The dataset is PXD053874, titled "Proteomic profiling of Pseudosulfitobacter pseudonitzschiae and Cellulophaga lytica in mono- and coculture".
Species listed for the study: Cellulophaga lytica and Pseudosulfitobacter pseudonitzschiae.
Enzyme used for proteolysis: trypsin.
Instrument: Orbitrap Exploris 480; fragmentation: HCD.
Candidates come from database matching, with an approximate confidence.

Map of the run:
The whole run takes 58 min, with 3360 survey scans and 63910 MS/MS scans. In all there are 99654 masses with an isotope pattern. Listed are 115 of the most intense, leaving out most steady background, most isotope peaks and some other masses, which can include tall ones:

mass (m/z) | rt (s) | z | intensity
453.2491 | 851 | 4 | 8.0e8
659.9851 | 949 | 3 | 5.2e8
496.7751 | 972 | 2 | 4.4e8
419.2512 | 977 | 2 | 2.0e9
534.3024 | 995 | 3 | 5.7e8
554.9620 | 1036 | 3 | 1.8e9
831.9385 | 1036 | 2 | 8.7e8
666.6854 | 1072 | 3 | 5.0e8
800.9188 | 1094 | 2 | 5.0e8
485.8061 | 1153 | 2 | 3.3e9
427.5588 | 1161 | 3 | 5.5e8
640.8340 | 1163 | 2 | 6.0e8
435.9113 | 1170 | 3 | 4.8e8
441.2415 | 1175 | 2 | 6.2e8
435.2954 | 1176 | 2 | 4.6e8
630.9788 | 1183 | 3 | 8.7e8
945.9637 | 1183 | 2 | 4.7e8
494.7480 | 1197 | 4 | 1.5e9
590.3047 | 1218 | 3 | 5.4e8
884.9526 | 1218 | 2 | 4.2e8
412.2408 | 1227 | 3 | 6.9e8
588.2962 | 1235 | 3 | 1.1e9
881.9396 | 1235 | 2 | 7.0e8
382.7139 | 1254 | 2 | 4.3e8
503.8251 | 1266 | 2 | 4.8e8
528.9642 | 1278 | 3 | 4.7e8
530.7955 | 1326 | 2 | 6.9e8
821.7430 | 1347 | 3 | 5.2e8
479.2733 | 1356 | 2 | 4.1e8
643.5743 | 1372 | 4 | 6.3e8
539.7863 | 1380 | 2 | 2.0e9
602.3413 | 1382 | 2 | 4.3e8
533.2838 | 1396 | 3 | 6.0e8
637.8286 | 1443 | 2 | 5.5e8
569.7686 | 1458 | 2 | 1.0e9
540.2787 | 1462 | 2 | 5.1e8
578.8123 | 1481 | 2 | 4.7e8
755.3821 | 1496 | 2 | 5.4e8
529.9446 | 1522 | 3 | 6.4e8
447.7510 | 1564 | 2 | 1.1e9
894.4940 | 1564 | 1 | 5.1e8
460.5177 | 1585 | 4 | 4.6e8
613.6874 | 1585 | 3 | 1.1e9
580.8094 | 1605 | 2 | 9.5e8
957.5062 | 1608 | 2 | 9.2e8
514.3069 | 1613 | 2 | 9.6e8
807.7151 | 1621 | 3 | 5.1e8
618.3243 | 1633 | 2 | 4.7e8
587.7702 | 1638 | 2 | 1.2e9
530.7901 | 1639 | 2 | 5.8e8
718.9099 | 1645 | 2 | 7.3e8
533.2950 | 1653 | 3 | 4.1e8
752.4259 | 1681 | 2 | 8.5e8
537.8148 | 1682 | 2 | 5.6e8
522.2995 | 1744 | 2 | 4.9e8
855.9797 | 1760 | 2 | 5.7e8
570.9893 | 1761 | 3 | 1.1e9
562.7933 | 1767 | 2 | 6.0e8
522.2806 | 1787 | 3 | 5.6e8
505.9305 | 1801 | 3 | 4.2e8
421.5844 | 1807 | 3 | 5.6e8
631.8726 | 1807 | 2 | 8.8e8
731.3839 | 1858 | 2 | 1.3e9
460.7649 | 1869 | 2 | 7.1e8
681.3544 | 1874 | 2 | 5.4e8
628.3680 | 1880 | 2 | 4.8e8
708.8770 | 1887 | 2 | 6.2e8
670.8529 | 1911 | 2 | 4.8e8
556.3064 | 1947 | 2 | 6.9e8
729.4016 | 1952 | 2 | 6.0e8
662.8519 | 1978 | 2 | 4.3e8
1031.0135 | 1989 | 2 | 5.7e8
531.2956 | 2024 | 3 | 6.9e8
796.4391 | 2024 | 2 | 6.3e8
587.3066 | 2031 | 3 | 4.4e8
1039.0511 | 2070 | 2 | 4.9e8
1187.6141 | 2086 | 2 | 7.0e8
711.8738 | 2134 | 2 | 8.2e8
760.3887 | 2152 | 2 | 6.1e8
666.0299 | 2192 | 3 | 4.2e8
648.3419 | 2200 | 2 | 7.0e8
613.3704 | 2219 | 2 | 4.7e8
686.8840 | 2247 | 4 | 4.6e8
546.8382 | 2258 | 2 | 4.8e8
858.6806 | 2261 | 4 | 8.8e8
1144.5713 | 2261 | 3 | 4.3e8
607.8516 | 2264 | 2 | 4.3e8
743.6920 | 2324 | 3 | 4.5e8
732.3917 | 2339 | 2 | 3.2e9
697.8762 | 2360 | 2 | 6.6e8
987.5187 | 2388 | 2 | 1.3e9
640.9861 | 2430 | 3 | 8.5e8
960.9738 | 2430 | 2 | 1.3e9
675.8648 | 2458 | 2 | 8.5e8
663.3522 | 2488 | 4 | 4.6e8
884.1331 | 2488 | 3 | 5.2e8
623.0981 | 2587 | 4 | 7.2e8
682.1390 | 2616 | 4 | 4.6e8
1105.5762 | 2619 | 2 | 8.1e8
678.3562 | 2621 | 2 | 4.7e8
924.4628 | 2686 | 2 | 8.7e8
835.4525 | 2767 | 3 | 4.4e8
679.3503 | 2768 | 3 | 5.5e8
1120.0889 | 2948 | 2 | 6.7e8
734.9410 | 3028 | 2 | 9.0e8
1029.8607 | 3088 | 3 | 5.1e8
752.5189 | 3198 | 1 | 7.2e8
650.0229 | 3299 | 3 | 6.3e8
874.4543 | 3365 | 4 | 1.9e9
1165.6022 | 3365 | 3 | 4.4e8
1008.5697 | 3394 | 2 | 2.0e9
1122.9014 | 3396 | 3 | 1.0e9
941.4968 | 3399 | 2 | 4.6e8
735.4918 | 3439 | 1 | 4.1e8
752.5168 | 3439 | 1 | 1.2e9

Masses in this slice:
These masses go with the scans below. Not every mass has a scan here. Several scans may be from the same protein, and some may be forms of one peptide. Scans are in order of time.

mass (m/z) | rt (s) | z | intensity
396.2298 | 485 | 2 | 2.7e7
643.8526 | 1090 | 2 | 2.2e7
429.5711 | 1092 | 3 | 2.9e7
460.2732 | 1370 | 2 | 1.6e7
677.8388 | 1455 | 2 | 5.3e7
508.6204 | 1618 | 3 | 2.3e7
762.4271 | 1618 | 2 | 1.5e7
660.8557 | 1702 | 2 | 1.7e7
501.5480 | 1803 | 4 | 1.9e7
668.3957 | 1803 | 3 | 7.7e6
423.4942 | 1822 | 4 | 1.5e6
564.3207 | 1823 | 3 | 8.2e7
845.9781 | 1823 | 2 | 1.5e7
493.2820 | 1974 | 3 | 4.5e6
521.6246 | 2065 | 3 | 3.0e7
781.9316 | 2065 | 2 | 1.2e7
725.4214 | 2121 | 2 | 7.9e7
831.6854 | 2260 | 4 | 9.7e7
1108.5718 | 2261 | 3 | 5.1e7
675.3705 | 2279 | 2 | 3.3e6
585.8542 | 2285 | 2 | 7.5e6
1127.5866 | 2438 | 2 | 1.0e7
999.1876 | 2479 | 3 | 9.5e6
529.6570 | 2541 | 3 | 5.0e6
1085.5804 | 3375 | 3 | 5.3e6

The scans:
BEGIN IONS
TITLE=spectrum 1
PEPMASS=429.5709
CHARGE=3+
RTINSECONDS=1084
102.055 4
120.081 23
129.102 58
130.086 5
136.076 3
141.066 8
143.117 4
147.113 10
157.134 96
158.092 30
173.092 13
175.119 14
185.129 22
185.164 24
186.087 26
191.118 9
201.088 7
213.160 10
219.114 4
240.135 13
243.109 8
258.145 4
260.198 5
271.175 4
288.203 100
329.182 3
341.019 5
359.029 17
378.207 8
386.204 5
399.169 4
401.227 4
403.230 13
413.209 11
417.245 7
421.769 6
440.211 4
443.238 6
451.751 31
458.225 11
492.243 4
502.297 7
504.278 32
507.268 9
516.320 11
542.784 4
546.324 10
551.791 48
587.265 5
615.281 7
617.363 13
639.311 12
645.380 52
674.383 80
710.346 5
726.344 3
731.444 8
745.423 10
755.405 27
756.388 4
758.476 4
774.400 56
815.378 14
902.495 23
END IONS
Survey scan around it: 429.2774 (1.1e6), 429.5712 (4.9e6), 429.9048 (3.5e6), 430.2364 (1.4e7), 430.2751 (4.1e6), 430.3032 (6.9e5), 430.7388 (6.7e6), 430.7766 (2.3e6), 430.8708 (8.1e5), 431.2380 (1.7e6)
Suggested sequence: AIAEKEEIDIR
Reliability: near certain, 99%
Source protein: Translation initiation factor IF-2 (infB, F0RCH9)
Marked peaks:
102.055	immonium E
157.134	a2
158.092	y1-NH3
173.092	internal AE-CO
175.119	y1
185.129	b2
201.088	internal AE
240.135	internal EK-H2O
258.145	internal EK
271.175	y2-NH3
288.203	y2
329.182	internal AEK
403.230	y3
443.238	y7-NH3++
451.751	y7++
458.225	internal AEKE
507.268	y8-H2O++
542.784	y9-H2O++
551.791	y9++
756.388	y6-H2O
774.400	y6
902.495	y7

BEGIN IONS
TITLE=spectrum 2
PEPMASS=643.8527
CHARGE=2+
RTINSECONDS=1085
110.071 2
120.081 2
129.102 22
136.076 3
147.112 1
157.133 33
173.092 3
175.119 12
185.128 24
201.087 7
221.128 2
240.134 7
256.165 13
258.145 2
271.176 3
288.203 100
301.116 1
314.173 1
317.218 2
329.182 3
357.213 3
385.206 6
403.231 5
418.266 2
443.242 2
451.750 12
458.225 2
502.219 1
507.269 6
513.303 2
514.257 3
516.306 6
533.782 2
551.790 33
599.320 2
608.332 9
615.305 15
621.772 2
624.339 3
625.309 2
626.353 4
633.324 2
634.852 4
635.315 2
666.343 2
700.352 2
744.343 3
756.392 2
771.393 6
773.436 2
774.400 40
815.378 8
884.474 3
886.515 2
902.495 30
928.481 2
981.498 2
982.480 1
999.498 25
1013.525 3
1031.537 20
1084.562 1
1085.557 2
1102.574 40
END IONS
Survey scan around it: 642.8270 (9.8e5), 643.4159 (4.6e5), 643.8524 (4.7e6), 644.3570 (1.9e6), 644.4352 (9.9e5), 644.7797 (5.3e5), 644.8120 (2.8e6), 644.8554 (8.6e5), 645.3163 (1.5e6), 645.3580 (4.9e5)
The same neutral mass as scan 1, in a different charge state and at about the same time. Shared peaks include that scan's b2, y1, y2, y3, y6, y7, y7++ and y9++.
Suggested sequence: AIAEKEEIDIR
Reliability: near certain, 99%
Source protein: Translation initiation factor IF-2 (infB, F0RCH9)
Marked peaks:
157.133	a2
173.092	internal AE-CO
175.119	y1
185.128	b2
201.087	internal AE
240.134	internal EK-H2O
256.165	b3
258.145	internal EK
271.176	y2-NH3
288.203	y2
314.173	internal IAE
329.182	internal AEK
357.213	a4
385.206	b4
403.231	y3
443.242	y7-NH3++
451.750	y7++
458.225	internal AEKE
507.269	y8-H2O++
513.303	b5
551.790	y9++
608.332	y10++
624.339	b6-H2O
634.852	precursor-H2O++
756.392	y6-H2O
771.393	b7
774.400	y6
884.474	b8
902.495	y7
981.498	b9-H2O
982.480	b9-NH3
999.498	b9
1013.525	y8-H2O
1031.537	y8
1084.562	y9-H2O
1085.557	y9-NH3
1102.574	y9

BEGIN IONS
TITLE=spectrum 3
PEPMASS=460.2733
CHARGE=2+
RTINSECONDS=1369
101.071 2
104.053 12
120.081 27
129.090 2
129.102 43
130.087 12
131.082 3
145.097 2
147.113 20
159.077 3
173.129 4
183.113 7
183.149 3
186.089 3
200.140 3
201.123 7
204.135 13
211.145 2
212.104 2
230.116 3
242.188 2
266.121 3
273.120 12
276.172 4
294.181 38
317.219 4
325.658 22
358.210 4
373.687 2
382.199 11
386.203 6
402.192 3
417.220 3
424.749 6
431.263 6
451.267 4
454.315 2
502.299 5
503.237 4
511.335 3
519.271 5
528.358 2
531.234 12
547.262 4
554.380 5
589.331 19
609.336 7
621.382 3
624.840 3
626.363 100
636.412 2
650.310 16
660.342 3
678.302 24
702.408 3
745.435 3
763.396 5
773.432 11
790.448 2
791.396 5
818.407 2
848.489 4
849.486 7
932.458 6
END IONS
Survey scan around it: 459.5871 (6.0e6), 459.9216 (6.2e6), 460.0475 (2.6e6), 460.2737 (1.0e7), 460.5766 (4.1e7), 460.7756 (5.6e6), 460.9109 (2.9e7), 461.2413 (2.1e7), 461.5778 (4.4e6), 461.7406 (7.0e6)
Suggested sequence: RIALGDFK
Reliability: very likely, 95%
Source protein: Translation initiation factor IF-2 (infB, F0RCH9)
Marked peaks:
120.081	immonium F
129.102	y1-H2O
130.087	y1-NH3
147.113	y1
276.172	y2-H2O
294.181	y2
451.267	precursor-H2O++
454.315	b4
511.335	b5
609.336	b6-NH3
626.363	b6
745.435	a7
773.432	b7
Probable co-eluting peptide: MNREFLSANIKG [z=3] - y2 204.135, y3 317.219, b3 402.192, y4 431.263, y5 502.299, b4 531.234, y6 589.331, b5 678.302, y8 849.486

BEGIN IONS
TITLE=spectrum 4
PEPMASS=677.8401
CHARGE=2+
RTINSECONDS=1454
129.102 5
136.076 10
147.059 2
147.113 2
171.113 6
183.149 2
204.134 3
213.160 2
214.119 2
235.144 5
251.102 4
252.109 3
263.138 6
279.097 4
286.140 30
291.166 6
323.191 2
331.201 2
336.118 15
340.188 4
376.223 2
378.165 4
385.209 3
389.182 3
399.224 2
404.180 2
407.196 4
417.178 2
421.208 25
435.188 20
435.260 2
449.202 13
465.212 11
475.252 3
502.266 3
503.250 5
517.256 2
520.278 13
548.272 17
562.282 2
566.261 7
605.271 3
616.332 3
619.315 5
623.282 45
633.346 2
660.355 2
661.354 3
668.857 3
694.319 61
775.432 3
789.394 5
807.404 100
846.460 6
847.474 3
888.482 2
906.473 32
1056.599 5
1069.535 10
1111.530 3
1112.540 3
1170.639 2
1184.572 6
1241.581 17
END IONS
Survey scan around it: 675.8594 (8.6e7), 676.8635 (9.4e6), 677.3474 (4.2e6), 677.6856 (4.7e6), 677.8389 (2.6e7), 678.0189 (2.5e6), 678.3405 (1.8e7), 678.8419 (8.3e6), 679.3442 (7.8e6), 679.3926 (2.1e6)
Suggested sequence: IGDYVLAGTC[+71.0371]SGK
Reliability: very likely, 90%
Source protein: Translation initiation factor IF-2 (infB, F0RCH9)
Marked peaks:
129.102	y1-H2O
136.076	immonium Y
147.113	y1
171.113	b2
204.134	y2
213.160	internal VL
235.144	internal YV-CO
251.102	internal DY-CO
263.138	internal YV
279.097	internal DY
286.140	b3
291.166	y3
336.118	internal GDY
376.223	internal YVL
378.165	internal DYV
421.208	a4
435.188	internal GDYV
449.202	b4
465.212	y4
520.278	a5
548.272	b5
566.261	y5
605.271	y6-H2O
623.282	y6
661.354	b6
694.319	y7
789.394	y8-H2O
807.404	y8
906.473	y9
1069.535	y10
1184.572	y11
1241.581	y12

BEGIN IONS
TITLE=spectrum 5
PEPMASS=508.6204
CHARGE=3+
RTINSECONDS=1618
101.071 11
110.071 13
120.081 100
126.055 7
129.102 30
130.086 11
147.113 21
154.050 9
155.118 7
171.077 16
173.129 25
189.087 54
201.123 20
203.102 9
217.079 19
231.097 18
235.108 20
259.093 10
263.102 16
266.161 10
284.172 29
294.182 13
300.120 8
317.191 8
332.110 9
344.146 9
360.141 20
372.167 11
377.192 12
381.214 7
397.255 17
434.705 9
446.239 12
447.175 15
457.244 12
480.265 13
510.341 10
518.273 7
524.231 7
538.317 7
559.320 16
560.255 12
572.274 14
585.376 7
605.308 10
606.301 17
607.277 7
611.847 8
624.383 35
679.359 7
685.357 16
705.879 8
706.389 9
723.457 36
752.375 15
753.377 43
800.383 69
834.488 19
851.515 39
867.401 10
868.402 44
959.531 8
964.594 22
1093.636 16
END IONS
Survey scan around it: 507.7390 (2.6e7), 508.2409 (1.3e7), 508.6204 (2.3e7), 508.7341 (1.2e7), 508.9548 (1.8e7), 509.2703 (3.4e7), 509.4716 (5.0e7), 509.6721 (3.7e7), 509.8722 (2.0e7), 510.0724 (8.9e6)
Suggested sequence: LSTEEIQVNIIHK
Reliability: near certain, 99%
Source protein: Translation initiation factor IF-2 (infB, F0RCH9)
Marked peaks:
101.071	immonium Q
110.071	immonium H
129.102	y1-H2O
130.086	y1-NH3
147.113	y1
173.129	a2
201.123	b2
266.161	y2-H2O
284.172	y2
360.141	internal TEE
397.255	y3
447.175	internal STEE
510.341	y4
538.317	y9-H2O++
560.255	b5
611.847	y10++
624.383	y5
705.879	y12++
723.457	y6
834.488	y7-NH3
851.515	y7
964.594	y8
1093.636	y9
Probable co-eluting peptide: FDFSHFSK [z=2] - b2 263.102, y3 381.214, y4 518.273, y5 605.308, y6 752.375, y7 867.401

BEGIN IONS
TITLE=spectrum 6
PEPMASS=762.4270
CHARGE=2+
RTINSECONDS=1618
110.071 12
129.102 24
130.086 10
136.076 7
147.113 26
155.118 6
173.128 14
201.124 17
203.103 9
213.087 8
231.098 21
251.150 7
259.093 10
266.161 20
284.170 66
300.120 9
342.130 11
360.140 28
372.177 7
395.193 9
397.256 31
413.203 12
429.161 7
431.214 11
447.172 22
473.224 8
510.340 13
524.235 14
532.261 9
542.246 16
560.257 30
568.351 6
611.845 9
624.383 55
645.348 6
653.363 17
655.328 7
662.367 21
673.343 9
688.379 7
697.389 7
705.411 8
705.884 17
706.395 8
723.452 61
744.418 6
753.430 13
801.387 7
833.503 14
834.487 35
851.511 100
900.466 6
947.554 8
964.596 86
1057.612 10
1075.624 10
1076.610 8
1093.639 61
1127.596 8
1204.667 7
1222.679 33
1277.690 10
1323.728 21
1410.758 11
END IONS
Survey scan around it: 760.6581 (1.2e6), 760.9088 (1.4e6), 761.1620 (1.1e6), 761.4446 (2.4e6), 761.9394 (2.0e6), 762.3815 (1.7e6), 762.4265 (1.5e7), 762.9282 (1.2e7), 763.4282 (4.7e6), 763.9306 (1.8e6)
Same neutral mass as scan 5, at another charge and at about the same time. The peaks in common include that scan's y4, y5, y6, y7, y8, y9, y10++ and y12++.
Suggested sequence: LSTEEIQVNIIHK
Reliability: near certain, 99%
Source protein: Translation initiation factor IF-2 (infB, F0RCH9)
Marked peaks:
110.071	immonium H
129.102	y1-H2O
130.086	y1-NH3
147.113	y1
173.128	a2
201.124	b2
203.103	internal TE-CO
213.087	internal TE-H2O
231.098	internal TE
251.150	internal IH
259.093	internal EE
266.161	y2-H2O
284.170	y2
342.130	internal TEE-H2O
360.140	internal TEE
372.177	internal EEI
397.256	y3
413.203	b4-H2O
431.214	b4
447.172	internal STEE
473.224	internal TEEI
510.340	y4
532.261	a5
542.246	b5-H2O
560.257	b5
611.845	y10++
624.383	y5
645.348	a6
653.363	y11-H2O++
655.328	b6-H2O
662.367	y11++
673.343	b6
705.884	y12++
723.452	y6
834.487	y7-NH3
851.511	y7
900.466	b8
964.596	y8
1075.624	y9-H2O
1076.610	y9-NH3
1093.639	y9
1127.596	b10
1204.667	y10-H2O
1222.679	y10
1323.728	y11
1410.758	y12

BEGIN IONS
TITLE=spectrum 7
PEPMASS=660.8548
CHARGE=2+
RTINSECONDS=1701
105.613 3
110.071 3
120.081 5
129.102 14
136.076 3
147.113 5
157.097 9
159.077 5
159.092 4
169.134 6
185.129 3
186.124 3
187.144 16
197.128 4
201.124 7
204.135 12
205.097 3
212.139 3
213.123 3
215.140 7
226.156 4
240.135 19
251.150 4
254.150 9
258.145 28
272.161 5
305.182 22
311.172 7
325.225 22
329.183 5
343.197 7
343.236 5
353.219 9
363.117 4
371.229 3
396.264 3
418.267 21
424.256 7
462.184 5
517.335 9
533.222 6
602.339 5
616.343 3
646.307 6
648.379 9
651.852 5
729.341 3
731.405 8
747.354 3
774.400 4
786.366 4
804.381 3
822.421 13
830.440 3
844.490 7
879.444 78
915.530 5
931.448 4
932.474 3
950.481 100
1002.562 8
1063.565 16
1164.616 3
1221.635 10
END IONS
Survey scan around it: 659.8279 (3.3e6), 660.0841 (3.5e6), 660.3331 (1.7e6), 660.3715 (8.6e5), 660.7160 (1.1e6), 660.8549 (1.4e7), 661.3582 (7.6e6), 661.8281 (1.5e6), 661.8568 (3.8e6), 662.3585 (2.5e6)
Suggested sequence: VGTIAGC[+71.0371]MVLTGK
Reliability: very likely, 90%
Source protein: Translation initiation factor IF-2 (infB, F0RCH9)
Marked peaks:
129.102	a2
147.113	y1
157.097	b2
159.077	internal GT
185.129	internal IA
186.124	y2-H2O
187.144	internal TI-CO
197.128	internal TI-H2O
204.135	y2
215.140	internal TI
240.135	b3-H2O
254.150	internal GTI-H2O
258.145	b3
272.161	internal GTI
305.182	y3
343.197	internal GTIA
343.236	a4
353.219	b4-H2O
363.117	internal GC[+71.0371]M
371.229	b4
418.267	y4
424.256	b5-H2O
462.184	internal GC[+71.0371]MV
517.335	y5
648.379	y6
651.852	precursor-H2O++
786.366	b8-H2O
804.381	b8
822.421	y7
879.444	y8
932.474	y9-H2O
950.481	y9
1063.565	y10
1164.616	y11
1221.635	y12

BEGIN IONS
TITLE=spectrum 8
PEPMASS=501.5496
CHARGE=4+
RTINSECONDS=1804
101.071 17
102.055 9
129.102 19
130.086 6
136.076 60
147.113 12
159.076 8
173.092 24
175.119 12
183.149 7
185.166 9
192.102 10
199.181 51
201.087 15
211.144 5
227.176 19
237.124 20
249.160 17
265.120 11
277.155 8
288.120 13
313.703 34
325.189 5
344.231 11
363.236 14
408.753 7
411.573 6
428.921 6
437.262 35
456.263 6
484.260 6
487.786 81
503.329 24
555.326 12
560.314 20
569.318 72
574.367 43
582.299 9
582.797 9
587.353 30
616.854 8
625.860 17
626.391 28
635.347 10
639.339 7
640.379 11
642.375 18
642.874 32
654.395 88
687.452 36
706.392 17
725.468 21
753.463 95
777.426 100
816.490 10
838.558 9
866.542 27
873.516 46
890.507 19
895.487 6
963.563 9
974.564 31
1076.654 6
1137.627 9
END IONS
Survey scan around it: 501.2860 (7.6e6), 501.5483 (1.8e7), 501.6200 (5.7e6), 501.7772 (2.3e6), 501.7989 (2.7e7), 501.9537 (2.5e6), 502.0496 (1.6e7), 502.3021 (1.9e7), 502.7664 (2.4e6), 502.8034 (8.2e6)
Suggested sequence: LIRDGVVIYTGELASLKR
Reliability: near certain, 99%
Source protein: Translation initiation factor IF-2 (infB, F0RCH9)
Marked peaks:
102.055	immonium E
136.076	immonium Y
159.076	internal TG
175.119	y1
199.181	a2
227.176	b2
237.124	internal YT-CO
249.160	internal IY-CO
265.120	internal YT
277.155	internal IY
288.120	internal TGE
344.231	y6++
408.753	y7++
437.262	y8++
487.786	y9++
503.329	y4
555.326	b5
560.314	y10-H2O++
569.318	y10++
574.367	y5
616.854	y11-H2O++
625.860	y11++
654.395	b6
687.452	y6
725.468	a7
753.463	b7
816.490	y7
838.558	a8
866.542	b8
873.516	y8
974.564	y9
1137.627	y10

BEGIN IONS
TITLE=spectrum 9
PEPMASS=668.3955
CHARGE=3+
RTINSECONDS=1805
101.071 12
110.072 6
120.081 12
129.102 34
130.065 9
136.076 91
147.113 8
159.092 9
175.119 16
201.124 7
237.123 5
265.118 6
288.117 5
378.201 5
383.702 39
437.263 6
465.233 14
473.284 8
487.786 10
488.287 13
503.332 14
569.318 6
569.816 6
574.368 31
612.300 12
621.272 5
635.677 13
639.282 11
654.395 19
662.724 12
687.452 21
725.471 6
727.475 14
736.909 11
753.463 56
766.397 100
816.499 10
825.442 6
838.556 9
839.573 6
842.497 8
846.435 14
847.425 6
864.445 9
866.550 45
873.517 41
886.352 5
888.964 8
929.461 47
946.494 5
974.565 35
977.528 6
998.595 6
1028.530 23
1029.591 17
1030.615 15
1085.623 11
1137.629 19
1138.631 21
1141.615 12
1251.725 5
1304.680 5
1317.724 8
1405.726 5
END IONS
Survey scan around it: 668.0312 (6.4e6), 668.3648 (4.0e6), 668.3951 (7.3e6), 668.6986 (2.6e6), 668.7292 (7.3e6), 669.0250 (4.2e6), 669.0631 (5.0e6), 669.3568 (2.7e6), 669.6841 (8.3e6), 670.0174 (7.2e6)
The same neutral mass as scan 8, in a different charge state and at about the same time. Shared peaks include scan 8's y6, y7, y8, y8++, y9, y9++, y10 and y10++.
Suggested sequence: LIRDGVVIYTGELASLKR
Reliability: near certain, 99%
Source protein: Translation initiation factor IF-2 (infB, F0RCH9)
Marked peaks:
136.076	immonium Y
175.119	y1
201.124	internal SL
237.123	internal YT-CO
265.118	internal YT
288.117	internal TGE
378.201	internal IYT
437.263	y8++
487.786	y9++
503.332	y4
569.318	y10++
569.816	y10++ 13C
574.368	y5
654.395	b6
662.724	precursor-NH3+++
687.452	y6
725.471	a7
753.463	b7
816.499	y7
838.556	a8
866.550	b8
873.517	y8
974.565	y9
1137.629	y10
1138.631	y10 13C

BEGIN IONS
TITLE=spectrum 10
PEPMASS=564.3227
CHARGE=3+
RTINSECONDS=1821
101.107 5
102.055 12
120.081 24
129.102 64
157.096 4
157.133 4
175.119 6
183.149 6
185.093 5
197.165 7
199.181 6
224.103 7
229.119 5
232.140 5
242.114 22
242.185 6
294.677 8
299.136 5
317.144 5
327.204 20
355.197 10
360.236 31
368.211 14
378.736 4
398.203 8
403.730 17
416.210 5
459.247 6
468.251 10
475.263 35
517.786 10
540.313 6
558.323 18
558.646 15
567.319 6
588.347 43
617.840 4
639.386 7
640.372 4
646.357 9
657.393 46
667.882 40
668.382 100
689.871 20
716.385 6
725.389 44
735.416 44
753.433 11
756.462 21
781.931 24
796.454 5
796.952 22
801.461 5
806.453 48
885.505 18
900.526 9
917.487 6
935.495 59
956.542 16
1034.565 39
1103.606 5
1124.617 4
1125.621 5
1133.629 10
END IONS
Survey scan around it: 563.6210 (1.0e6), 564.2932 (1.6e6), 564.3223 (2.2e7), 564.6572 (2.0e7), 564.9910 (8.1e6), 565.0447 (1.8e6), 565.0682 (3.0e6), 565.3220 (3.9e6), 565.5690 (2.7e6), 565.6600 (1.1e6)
Suggested sequence: KLASGTVVEAFLDKGR
Reliability: near certain, 99%
Source protein: Translation initiation factor IF-2 (infB, F0RCH9)
Marked peaks:
101.107	a1
102.055	immonium E
120.081	immonium F
175.119	y1
229.119	internal VE
232.140	y2
242.185	b2
294.677	y5++
317.144	internal ASGT
360.236	y3
368.211	y6++
378.736	b8++
403.730	y7++
459.247	y8-H2O++
468.251	y8++
475.263	y4
517.786	y9++
540.313	b6-H2O
558.323	b6
558.646	precursor-NH3+++
567.319	y10++
588.347	y5
617.840	y11++
639.386	b7-H2O
640.372	b7-NH3
646.357	y12++
657.393	b7
689.871	y13++
716.385	y14-H2O++
725.389	y14++
735.416	y6
756.462	b8
781.931	y15++
806.453	y7
885.505	b9
917.487	y8-H2O
935.495	y8
956.542	b10
1034.565	y9
1103.606	b11
1133.629	y10

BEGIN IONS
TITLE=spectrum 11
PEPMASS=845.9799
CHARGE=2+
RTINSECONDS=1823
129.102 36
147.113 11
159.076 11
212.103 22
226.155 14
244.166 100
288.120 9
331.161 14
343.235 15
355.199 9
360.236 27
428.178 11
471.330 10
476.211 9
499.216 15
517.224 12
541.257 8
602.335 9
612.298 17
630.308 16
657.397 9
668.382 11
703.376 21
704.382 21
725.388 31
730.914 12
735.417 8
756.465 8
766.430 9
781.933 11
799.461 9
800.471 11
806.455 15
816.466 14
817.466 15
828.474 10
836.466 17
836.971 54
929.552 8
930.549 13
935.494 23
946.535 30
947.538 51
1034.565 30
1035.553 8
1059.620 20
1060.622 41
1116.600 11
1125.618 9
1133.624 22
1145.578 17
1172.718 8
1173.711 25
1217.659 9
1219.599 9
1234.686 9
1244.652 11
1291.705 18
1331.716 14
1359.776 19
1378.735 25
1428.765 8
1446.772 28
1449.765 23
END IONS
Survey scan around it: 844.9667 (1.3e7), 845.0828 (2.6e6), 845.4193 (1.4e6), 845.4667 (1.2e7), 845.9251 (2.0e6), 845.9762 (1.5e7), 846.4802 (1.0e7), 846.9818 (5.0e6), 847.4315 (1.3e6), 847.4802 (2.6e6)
Same neutral mass as scan 10, in a different charge state and at about the same time. Shared peaks include scan 10's y3, y6, y7, y8, y9, y10, y14++ and y15++.
Suggested sequence: KLASGTVVEAFLDKGR
Reliability: near certain, 99%
Source protein: Translation initiation factor IF-2 (infB, F0RCH9)
Marked peaks:
360.236	y3
657.397	b7
725.388	y14++
735.417	y6
756.465	b8
781.933	y15++
806.455	y7
836.971	precursor-H2O++
935.494	y8
1034.565	y9
1116.600	y10-NH3
1133.624	y10
1217.659	y11-NH3
1234.686	y11
1291.705	y12
1331.716	b13
1378.735	y13
1449.765	y14
Probable co-eluting peptide: ASATGELIFDNVKVPK [z=2] - y1 147.113, b2 159.076, y2 244.166, b4 331.161, y3 343.235, y4 471.330, b6 517.224, b7 630.308, y8 946.535, y9 1059.620

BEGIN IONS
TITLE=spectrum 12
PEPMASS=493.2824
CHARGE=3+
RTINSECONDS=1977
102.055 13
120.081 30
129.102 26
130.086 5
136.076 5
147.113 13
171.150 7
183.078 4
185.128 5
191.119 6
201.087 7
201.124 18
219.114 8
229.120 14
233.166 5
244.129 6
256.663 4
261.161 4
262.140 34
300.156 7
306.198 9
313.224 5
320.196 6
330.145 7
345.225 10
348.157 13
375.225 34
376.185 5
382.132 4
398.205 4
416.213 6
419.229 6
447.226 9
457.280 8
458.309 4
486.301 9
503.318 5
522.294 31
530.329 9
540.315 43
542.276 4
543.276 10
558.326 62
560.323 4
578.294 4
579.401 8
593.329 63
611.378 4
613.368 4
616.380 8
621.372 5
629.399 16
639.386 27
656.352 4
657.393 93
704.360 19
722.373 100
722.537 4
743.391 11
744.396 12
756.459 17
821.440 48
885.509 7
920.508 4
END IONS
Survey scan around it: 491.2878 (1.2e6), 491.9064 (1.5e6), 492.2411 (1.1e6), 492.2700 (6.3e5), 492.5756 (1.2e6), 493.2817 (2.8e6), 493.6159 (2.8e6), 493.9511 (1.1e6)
Compared with scan 11, the neutral mass is about 213.12 Da lighter. Recurring here: that scan's b7 and b8. Moved by the same mass: scan 11's y3 to 147.113 (y1 here), y6 to 522.294 (y4 here), y7 to 593.329 (y5 here), y8 to 722.373 (y6 here), y9 to 821.440 (y7 here).
Suggested sequence: KLASGTVVEAFLDK
Reliability: near certain, 99%
Source protein: Translation initiation factor IF-2 (infB, F0RCH9)
Marked peaks:
102.055	immonium E
120.081	immonium F
129.102	y1-H2O
130.086	y1-NH3
147.113	y1
183.078	internal EA-H2O
185.128	internal LA
191.119	internal AF-CO
201.087	internal EA
201.124	internal TV
219.114	internal AF
229.120	internal VE
233.166	internal FL-CO
244.129	y2-H2O
261.161	internal FL
262.140	y2
300.156	internal VEA
313.224	b3
320.196	b7-H2O++
330.145	internal EAF-H2O
348.157	internal EAF
375.225	y3
376.185	internal FLD
447.226	internal VEAF
457.280	b5
522.294	y4
530.329	a6
540.315	b6-H2O
558.326	b6
593.329	y5
629.399	a7
639.386	b7-H2O
657.393	b7
704.360	y6-H2O
722.373	y6
756.459	b8
821.440	y7
885.509	b9
920.508	y8

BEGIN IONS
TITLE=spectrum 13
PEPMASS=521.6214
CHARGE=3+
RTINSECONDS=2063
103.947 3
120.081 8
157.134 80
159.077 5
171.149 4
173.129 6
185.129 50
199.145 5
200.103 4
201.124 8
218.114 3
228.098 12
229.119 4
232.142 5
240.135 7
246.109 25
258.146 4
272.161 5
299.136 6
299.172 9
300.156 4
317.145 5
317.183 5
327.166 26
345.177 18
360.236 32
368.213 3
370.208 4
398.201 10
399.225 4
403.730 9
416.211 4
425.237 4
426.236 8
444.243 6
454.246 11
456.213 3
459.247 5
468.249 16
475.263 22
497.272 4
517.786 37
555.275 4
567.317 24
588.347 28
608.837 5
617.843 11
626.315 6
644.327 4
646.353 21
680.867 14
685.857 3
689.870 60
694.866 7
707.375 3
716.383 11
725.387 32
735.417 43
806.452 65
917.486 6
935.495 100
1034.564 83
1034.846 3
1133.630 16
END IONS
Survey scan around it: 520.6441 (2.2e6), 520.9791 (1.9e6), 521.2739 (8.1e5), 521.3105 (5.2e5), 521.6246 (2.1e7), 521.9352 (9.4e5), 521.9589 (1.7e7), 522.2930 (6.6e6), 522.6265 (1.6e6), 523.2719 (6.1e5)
Relative to scan 11, the neutral mass is about 128.10 Da lighter. Shared peaks include that scan's y3, y6, y7, y8, y9, y10 and y14++.
Suggested sequence: LASGTVVEAFLDKGR
Reliability: very likely, 90%
Source protein: Translation initiation factor IF-2 (infB, F0RCH9)
Marked peaks:
120.081	immonium F
157.134	a2
159.077	internal AS
171.149	internal VV-CO
173.129	internal TV-CO
185.129	b2
199.145	internal VV
201.124	internal TV
228.098	internal SGT-H2O
229.119	internal VE
232.142	y2
240.135	internal GTV-H2O
246.109	internal SGT
258.146	internal GTV
272.161	b3
300.156	internal VEA
317.145	internal ASGT
345.177	internal SGTV
360.236	y3
368.213	y6++
399.225	internal VVEA
403.730	y7++
459.247	y8-H2O++
468.249	y8++
475.263	y4
517.786	y9++
567.317	y10++
588.347	y5
608.837	y11-H2O++
617.843	y11++
646.353	y12++
680.867	y13-H2O++
689.870	y13++
716.383	y14-H2O++
725.387	y14++
735.417	y6
806.452	y7
917.486	y8-H2O
935.495	y8
1034.564	y9
1133.630	y10

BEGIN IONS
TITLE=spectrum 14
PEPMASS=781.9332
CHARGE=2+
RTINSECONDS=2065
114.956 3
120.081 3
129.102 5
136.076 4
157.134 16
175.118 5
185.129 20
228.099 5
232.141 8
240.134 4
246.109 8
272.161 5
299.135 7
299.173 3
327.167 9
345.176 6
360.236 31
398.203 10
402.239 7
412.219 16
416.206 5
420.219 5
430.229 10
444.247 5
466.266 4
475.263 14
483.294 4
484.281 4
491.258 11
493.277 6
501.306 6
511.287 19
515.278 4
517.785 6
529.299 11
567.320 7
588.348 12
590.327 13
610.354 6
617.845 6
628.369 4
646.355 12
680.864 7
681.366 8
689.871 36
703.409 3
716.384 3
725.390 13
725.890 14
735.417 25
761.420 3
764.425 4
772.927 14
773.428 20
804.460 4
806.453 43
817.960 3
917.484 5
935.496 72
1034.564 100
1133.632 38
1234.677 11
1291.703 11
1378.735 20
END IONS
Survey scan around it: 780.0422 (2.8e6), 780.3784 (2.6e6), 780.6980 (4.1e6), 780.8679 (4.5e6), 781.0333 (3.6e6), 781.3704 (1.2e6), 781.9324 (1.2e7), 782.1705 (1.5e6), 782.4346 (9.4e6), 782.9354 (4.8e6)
Same neutral mass as scan 13, in a different charge state and at about the same time. The peaks in common include scan 13's y9, y9++, y10, y10++, y11++, y12++, y13++ and y14++.
Suggested sequence: LASGTVVEAFLDKGR
Reliability: near certain, 99%
Source protein: Translation initiation factor IF-2 (infB, F0RCH9)
Marked peaks:
120.081	immonium F
157.134	a2
175.118	y1
185.129	b2
228.099	internal SGT-H2O
232.141	y2
246.109	internal SGT
272.161	b3
345.176	internal SGTV
360.236	y3
402.239	a5
412.219	b5-H2O
430.229	b5
475.263	y4
501.306	a6
511.287	b6-H2O
517.785	y9++
529.299	b6
567.320	y10++
588.348	y5
610.354	b7-H2O
617.845	y11++
628.369	b7
646.355	y12++
680.864	y13-H2O++
681.366	y13-H2O++ 13C
689.871	y13++
716.384	y14-H2O++
725.390	y14++
725.890	y14++ 13C
735.417	y6
772.927	precursor-H2O++
773.428	precursor-H2O++ 13C
806.453	y7
917.484	y8-H2O
935.496	y8
1034.564	y9
1133.632	y10
1234.677	y11
1291.703	y12
1378.735	y13

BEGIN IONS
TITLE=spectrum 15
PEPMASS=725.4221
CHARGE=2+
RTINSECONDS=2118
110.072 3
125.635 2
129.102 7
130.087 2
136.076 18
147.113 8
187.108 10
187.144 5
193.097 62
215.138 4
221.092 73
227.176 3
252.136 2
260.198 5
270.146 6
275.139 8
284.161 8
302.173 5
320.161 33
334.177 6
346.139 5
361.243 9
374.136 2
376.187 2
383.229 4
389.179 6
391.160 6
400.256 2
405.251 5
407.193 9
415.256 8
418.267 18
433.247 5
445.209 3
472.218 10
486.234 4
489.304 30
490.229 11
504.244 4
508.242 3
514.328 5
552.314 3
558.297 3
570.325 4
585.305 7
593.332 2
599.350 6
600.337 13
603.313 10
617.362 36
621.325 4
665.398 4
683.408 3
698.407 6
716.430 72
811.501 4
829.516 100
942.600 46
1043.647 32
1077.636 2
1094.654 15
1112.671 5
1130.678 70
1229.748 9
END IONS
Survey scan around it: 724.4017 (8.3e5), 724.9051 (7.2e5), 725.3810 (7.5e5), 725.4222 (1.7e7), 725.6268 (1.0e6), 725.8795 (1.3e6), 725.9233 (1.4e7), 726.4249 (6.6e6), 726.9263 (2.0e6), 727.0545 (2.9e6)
Suggested sequence: GYVSTILVQAGTLK
Reliability: near certain, 99%
Source protein: Translation initiation factor IF-2 (infB, F0RCH9)
Marked peaks:
129.102	y1-H2O
130.087	y1-NH3
136.076	immonium Y
147.113	y1
187.108	internal VS
187.144	internal TI-CO
193.097	a2
215.138	internal TI
221.092	b2
227.176	internal IL
260.198	y2
284.161	internal STI-H2O
302.173	internal STI
320.161	b3
361.243	y3
389.179	b4-H2O
400.256	y4-H2O
407.193	b4
415.256	y8++
418.267	y4
489.304	y5
490.229	b5-H2O
508.242	b5
593.332	a6
599.350	y6-H2O
600.337	y6-NH3
603.313	b6-H2O
617.362	y6
621.325	b6
716.430	y7
811.501	y8-H2O
829.516	y8
942.600	y9
1043.647	y10
1112.671	y11-H2O
1130.678	y11
1229.748	y12

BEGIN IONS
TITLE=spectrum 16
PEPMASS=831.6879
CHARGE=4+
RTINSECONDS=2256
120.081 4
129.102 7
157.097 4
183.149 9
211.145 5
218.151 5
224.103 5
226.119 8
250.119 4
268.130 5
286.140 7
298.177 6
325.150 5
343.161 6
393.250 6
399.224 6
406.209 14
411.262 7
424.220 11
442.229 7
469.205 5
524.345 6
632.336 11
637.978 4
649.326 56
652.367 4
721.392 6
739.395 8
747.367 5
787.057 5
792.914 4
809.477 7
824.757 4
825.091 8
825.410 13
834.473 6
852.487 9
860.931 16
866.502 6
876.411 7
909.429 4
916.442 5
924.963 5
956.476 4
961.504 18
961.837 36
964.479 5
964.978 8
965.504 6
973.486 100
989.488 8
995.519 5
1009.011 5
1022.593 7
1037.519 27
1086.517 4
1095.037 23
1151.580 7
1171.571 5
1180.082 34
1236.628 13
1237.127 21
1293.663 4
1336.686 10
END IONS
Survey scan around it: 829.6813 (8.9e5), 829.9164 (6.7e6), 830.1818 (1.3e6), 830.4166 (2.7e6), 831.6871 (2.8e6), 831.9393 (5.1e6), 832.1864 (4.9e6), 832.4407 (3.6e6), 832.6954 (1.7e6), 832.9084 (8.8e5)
Suggested sequence: VGPSTPISILGLDGAPQAGDKFNVLEDEREAK
Reliability: near certain, 99%
Source protein: Translation initiation factor IF-2 (infB, F0RCH9)
Marked peaks:
120.081	immonium F
129.102	a2
157.097	b2
183.149	internal PI-CO
211.145	internal PI
218.151	y2
226.119	internal PQ
268.130	internal PST-H2O
286.140	internal PST
298.177	internal PIS
343.161	internal GPST
399.224	internal STPI
411.262	internal PISI
424.220	b5-H2O
442.229	b5
469.205	internal PQAGD
524.345	internal PISIL
632.336	y5
649.326	y17+++
652.367	b7
721.392	b8-H2O
739.395	b8
747.367	y6
787.057	y22+++
824.757	y23+++
825.091	y23+++ 13C
825.410	y14++
834.473	b9-H2O
852.487	b9
860.931	y15++
876.411	y7
916.442	y16-NH3++
924.963	y16++
961.504	y27+++
961.837	y27+++ 13C
964.479	y17-H2O++
964.978	y17-NH3++
973.486	y17++
989.488	y8
1009.011	y18++
1022.593	b11
1037.519	y19++
1086.517	y20-NH3++
1095.037	y20++
1151.580	y21++
1171.571	y22-NH3++
1180.082	y22++
1236.628	y23++
1237.127	y23++ 13C
1336.686	y25++

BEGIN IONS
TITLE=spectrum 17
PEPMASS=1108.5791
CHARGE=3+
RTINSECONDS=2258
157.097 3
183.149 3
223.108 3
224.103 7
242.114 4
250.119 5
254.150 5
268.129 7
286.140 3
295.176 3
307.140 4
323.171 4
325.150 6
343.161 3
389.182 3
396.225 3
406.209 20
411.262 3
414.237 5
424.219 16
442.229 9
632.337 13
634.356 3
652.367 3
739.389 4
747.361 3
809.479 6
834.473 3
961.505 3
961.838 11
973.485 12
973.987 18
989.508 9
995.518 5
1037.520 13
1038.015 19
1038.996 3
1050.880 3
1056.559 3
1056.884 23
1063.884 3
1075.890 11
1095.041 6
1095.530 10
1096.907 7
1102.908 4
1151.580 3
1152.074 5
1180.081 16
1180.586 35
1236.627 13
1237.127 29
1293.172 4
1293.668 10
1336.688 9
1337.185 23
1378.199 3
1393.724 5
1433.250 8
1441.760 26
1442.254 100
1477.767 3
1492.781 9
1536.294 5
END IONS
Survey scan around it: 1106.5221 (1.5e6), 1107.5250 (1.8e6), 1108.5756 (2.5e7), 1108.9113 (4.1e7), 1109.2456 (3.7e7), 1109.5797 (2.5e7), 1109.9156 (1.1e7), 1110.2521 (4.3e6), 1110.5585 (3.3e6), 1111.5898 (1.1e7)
Same neutral mass as scan 16, in a different charge state and at about the same time. The peaks in common include scan 16's y8, y17++, y19++, y20++, y21++, y22++, y23++ and y25++.
Suggested sequence: VGPSTPISILGLDGAPQAGDKFNVLEDEREAK
Reliability: very likely, 90%
Source protein: Translation initiation factor IF-2 (infB, F0RCH9)
Marked peaks:
157.097	b2
224.103	internal GPS-H2O
242.114	internal GPS
254.150	b3
268.129	internal PST-H2O
286.140	internal PST
323.171	b4-H2O
343.161	internal GPST
411.262	internal PISI
414.237	a5
424.219	b5-H2O
442.229	b5
632.337	y5
634.356	b7-H2O
652.367	b7
739.389	b8
747.361	y6
834.473	b9-H2O
973.485	y17++
973.987	y17++ 13C
989.508	y8
1037.520	y19++
1038.015	y19++ 13C
1095.041	y20++
1102.908	precursor-NH3+++
1151.580	y21++
1152.074	y21++ 13C
1180.081	y22++
1180.586	y22++ 13C
1236.627	y23++
1237.127	y23++ 13C
1293.172	y24++
1293.668	y24++ 13C
1336.688	y25++
1337.185	y25++ 13C
1433.250	y27-NH3++
1441.760	y27++
1477.767	y12

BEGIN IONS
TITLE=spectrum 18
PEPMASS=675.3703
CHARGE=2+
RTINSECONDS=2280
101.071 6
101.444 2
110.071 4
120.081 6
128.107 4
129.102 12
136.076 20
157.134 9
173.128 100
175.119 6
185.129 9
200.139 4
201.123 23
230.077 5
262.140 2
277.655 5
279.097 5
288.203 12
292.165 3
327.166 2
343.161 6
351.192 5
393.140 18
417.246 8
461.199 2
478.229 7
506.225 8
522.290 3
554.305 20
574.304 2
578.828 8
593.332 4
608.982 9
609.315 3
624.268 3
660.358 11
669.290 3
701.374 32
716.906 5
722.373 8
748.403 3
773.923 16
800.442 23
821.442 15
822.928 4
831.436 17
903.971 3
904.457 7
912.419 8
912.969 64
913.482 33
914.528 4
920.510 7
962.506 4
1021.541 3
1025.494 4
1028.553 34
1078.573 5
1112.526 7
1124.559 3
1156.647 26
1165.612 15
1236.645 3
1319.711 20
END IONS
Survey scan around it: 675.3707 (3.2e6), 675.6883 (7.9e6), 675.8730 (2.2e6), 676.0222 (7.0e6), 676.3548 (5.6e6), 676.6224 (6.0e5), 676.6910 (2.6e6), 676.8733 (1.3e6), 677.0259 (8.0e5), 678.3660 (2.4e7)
Relative to scan 12, the neutral mass is about 128.10 Da lighter. Shared peaks include scan 12's y2, y4, y5, y6, y7 and y8. Shifted by that mass: scan 12's b3 to 185.129 (b2 here).
Suggested sequence: LASGTVVEAFLDK
Reliability: very likely, 90%
Source protein: Translation initiation factor IF-2 (infB, F0RCH9)
Marked peaks:
120.081	immonium F
129.102	y1-H2O
157.134	a2
185.129	b2
262.140	y2
522.290	y4
574.304	y11-H2O++
593.332	y5
722.373	y6
821.442	y7
920.510	y8
1078.573	y10
1165.612	y11
1236.645	y12
Probable co-eluting peptide: TVYDNLYKDIVFHEIR [z=3] - y1 175.119, b2 201.123, y2 288.203, y3 417.246, y4 554.305, y5 701.374, y6 800.442, y8 1028.553, b9 1112.526, y9 1156.647, y10 1319.711

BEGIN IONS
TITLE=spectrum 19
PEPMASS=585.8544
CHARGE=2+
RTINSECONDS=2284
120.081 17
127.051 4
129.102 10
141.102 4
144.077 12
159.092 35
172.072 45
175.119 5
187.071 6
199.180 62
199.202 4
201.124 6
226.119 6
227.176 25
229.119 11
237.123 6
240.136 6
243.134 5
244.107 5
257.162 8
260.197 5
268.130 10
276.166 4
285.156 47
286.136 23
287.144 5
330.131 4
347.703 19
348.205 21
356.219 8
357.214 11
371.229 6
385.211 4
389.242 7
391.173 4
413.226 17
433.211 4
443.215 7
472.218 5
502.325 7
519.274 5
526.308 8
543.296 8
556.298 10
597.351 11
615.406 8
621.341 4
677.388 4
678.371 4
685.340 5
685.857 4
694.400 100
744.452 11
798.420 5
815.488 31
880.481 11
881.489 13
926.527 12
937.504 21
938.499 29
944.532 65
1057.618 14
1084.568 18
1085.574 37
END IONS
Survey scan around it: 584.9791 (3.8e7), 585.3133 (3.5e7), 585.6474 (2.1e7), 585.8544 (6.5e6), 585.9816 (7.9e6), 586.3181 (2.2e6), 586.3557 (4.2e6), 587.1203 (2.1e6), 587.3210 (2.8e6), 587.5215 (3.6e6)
Suggested sequence: LLEAELLELK
Reliability: near certain, 99%
Source protein: Translation initiation factor IF-2 (infB, F0RCH9)
Marked peaks:
129.102	y1-H2O
199.180	a2
227.176	b2
260.197	y2
330.131	internal EAE
356.219	b3
371.229	y3-H2O
389.242	y3
443.215	internal LEAE
502.325	y4
556.298	b5
615.406	y5
744.452	y6
815.488	y7
926.527	y8-H2O
944.532	y8
1057.618	y9

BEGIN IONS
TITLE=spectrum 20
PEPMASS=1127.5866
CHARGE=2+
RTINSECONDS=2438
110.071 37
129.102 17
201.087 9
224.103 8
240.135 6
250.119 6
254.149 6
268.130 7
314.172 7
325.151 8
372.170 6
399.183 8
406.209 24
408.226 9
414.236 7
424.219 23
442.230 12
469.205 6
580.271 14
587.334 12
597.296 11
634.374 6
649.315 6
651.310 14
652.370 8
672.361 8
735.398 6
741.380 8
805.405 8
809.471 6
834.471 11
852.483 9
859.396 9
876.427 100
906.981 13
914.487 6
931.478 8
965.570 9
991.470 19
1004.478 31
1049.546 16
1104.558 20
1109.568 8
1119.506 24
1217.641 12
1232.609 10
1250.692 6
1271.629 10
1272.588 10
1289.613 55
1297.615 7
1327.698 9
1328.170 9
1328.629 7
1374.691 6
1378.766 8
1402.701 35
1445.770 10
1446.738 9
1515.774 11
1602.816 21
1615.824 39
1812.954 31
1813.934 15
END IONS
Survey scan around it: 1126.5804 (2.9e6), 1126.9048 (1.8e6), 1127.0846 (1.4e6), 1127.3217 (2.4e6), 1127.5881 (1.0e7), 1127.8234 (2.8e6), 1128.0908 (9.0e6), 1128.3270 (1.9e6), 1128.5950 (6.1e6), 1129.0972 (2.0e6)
Compared with scan 17, the neutral mass is about 1069.56 Da lighter. Shared peaks include scan 17's b3, b5 and b7. Shifted by that mass, divided by the ion's charge: that scan's y27++ to 906.981 (y18++ here).
Suggested sequence: VGPSTPISILGLDGAPQAGDKFN
Reliability: very likely, 90%
Source protein: Translation initiation factor IF-2 (infB, F0RCH9)
Marked peaks:
129.102	a2
254.149	b3
408.226	y3
414.236	a5
424.219	b5-H2O
442.230	b5
469.205	internal PQAGD
580.271	y5
597.296	internal PQAGDK
651.310	y6
652.370	b7
834.471	b9-H2O
852.483	b9
859.396	y8-NH3
876.427	y8
906.981	y18++
965.570	b10
1004.478	y10
1049.546	y21++
1119.506	y11
1232.609	y12
1250.692	b13
1272.588	y13-NH3
1289.613	y13
1378.766	b15
1402.701	y14
1515.774	y15
1602.816	y16
1812.954	y18

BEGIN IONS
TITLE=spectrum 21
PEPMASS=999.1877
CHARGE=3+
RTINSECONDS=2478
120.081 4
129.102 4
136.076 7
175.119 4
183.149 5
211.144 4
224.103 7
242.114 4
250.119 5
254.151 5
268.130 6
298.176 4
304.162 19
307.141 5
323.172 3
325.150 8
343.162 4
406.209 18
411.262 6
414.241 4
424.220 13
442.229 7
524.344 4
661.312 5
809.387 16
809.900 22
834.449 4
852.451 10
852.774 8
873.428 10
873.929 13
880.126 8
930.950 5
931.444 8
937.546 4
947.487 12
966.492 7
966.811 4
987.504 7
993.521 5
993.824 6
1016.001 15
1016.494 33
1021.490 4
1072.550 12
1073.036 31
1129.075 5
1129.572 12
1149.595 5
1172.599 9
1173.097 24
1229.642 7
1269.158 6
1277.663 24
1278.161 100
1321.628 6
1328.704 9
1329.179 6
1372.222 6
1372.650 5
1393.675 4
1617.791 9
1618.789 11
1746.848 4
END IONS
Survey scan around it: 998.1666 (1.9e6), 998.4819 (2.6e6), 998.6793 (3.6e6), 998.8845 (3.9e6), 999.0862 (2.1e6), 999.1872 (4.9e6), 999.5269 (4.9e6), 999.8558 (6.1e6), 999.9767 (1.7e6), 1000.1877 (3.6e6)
Relative to scan 17, this peptide measures about 328.17 Da lighter. Recurring here: scan 17's b3 and b5. Shifted by that mass, divided by the ion's charge: scan 17's y5 to 304.162 (y2 here), y12 to 1149.595 (y9 here), y17++ to 809.387 (y14++ here), y19++ to 873.428 (y16++ here), y20++ to 930.950 (y17++ here).
Suggested sequence: VGPSTPISILGLDGAPQAGDKFNVLEDER
Reliability: near certain, 99%
Source protein: Translation initiation factor IF-2 (infB, F0RCH9)
Marked peaks:
120.081	immonium F
129.102	a2
175.119	y1
224.103	internal GPS-H2O
242.114	internal GPS
254.151	b3
298.176	internal PIS
304.162	y2
323.172	b4-H2O
343.162	internal GPST
411.262	internal PISI
424.220	b5-H2O
442.229	b5
524.344	internal PISIL
661.312	y5
809.387	y14++
873.428	y16++
873.929	y16++ 13C
930.950	y17++
931.444	y17++ 13C
993.521	precursor-NH3+++
1016.001	y19++
1016.494	y19++ 13C
1021.490	y8
1072.550	y20++
1129.075	y21++
1129.572	y21++ 13C
1149.595	y9
1172.599	y22++
1173.097	y22++ 13C
1269.158	y24-NH3++
1277.663	y24++
1321.628	y11
1617.791	y14
1618.789	y14 13C

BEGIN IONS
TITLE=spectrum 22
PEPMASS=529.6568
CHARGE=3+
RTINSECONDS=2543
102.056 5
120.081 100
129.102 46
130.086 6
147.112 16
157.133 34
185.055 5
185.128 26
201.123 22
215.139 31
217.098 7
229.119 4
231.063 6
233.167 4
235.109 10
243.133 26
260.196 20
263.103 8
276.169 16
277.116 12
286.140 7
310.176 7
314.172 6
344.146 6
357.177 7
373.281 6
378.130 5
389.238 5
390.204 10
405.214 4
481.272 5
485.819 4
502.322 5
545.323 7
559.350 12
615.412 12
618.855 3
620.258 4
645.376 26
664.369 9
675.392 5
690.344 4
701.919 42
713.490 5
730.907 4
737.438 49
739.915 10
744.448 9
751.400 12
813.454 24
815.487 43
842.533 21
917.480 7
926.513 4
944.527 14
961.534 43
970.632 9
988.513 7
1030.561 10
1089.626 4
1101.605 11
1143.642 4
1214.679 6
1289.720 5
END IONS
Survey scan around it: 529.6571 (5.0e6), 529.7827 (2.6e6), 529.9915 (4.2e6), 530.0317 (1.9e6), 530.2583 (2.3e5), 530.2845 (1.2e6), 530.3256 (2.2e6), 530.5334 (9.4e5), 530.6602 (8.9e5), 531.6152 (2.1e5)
Suggested sequence: IALGDFKELNIILK
Reliability: near certain, 99%
Source protein: Translation initiation factor IF-2 (infB, F0RCH9)
Marked peaks:
102.056	immonium E
120.081	immonium F
129.102	y1-H2O
130.086	y1-NH3
147.112	y1
157.133	a2
185.128	b2
215.139	internal EL-CO
235.109	internal DF-CO
243.133	internal EL
260.196	y2
263.103	internal DF
276.169	internal FK
286.140	internal LGD
357.177	internal ELN
373.281	y3
405.214	internal FKE
485.819	y8++
559.350	y9++
645.376	y11++
701.919	y12++
713.490	y6
737.438	y13++
842.533	y7
970.632	y8
1214.679	b11

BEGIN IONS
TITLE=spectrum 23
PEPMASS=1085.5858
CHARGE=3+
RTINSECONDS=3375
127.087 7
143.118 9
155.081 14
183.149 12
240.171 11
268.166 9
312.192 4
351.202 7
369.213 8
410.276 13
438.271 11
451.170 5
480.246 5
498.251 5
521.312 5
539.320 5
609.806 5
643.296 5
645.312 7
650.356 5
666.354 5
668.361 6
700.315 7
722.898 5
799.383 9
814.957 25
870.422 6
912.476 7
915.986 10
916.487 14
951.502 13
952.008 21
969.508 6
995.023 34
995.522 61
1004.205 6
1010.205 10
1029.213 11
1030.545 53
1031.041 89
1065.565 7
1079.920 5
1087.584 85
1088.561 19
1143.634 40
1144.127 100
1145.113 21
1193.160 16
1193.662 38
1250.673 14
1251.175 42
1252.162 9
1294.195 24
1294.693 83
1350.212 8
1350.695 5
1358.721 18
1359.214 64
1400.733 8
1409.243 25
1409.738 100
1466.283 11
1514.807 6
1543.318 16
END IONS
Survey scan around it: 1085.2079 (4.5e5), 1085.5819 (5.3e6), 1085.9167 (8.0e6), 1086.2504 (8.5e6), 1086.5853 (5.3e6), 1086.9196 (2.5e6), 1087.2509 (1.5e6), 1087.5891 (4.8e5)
Suggested sequence: AVGPITESDVLLASASDAIIIGFNVRPMGNAR
Reliability: very likely, 90%
Source protein: Translation initiation factor IF-2 (infB, F0RCH9)
Marked peaks:
143.118	a2
268.166	internal GPI
312.192	internal PIT
369.213	internal GPIT
410.276	a5
438.271	b5
521.312	b6-H2O
539.320	b6
609.806	y11++
643.296	internal PITESD
645.312	y6
650.356	b7-H2O
666.354	y12++
668.361	b7
722.898	y13++
814.957	y15++
870.422	b9
915.986	y17++
916.487	y17++ 13C
951.502	y18++
952.008	y18++ 13C
995.023	y19++
995.522	y19++ 13C
1030.545	y20++
1031.041	y20++ 13C
1079.920	precursor-NH3+++
1143.634	y22++
1144.127	y22++ 13C
1193.160	y23++
1193.662	y23++ 13C
1250.673	y24++
1294.195	y25++
1350.212	y26-NH3++
1358.721	y26++
1400.733	y27-NH3++
1409.243	y27++

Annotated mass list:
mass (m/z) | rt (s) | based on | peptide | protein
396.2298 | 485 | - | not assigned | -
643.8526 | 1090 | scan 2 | AIAEKEEIDIR | infB
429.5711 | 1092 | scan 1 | AIAEKEEIDIR | infB
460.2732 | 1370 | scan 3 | RIALGDFK | infB
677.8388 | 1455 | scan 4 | IGDYVLAGTC[+71.0371]SGK | infB
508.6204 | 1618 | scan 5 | LSTEEIQVNIIHK | infB
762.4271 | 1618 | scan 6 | LSTEEIQVNIIHK | infB
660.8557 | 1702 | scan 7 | VGTIAGC[+71.0371]MVLTGK | infB
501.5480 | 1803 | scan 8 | LIRDGVVIYTGELASLKR | infB
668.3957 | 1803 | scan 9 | LIRDGVVIYTGELASLKR | infB
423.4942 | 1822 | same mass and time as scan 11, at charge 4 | KLASGTVVEAFLDKGR | infB
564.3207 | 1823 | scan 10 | KLASGTVVEAFLDKGR | infB
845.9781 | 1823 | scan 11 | KLASGTVVEAFLDKGR | infB
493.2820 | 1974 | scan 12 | KLASGTVVEAFLDK | infB
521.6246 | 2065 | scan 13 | LASGTVVEAFLDKGR | infB
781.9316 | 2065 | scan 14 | LASGTVVEAFLDKGR | infB
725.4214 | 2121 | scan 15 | GYVSTILVQAGTLK | infB
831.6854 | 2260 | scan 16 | VGPSTPISILGLDGAPQAGDKFNVLEDEREAK | infB
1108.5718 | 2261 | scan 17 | VGPSTPISILGLDGAPQAGDKFNVLEDEREAK | infB
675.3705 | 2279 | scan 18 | LASGTVVEAFLDK | infB
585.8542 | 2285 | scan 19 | LLEAELLELK | infB
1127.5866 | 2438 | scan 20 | VGPSTPISILGLDGAPQAGDKFN | infB
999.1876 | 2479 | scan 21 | VGPSTPISILGLDGAPQAGDKFNVLEDER | infB
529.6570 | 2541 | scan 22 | IALGDFKELNIILK | infB
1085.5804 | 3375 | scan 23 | AVGPITESDVLLASASDAIIIGFNVRPMGNAR | infB

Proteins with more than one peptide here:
- Scans 1, 2, 3, 4, 5, 6, 7, 8, 9, 10, 11, 12, 13, 14, 15, 16, 17, 18, 19, 20, 21, 22 and 23: 17 peptides of Translation initiation factor IF-2 (infB, F0RCH9). These scans cover residues 606-615, 620-662, 677-708, 737-751, 768-823, 866-878 and 887-904 of its 947 residues.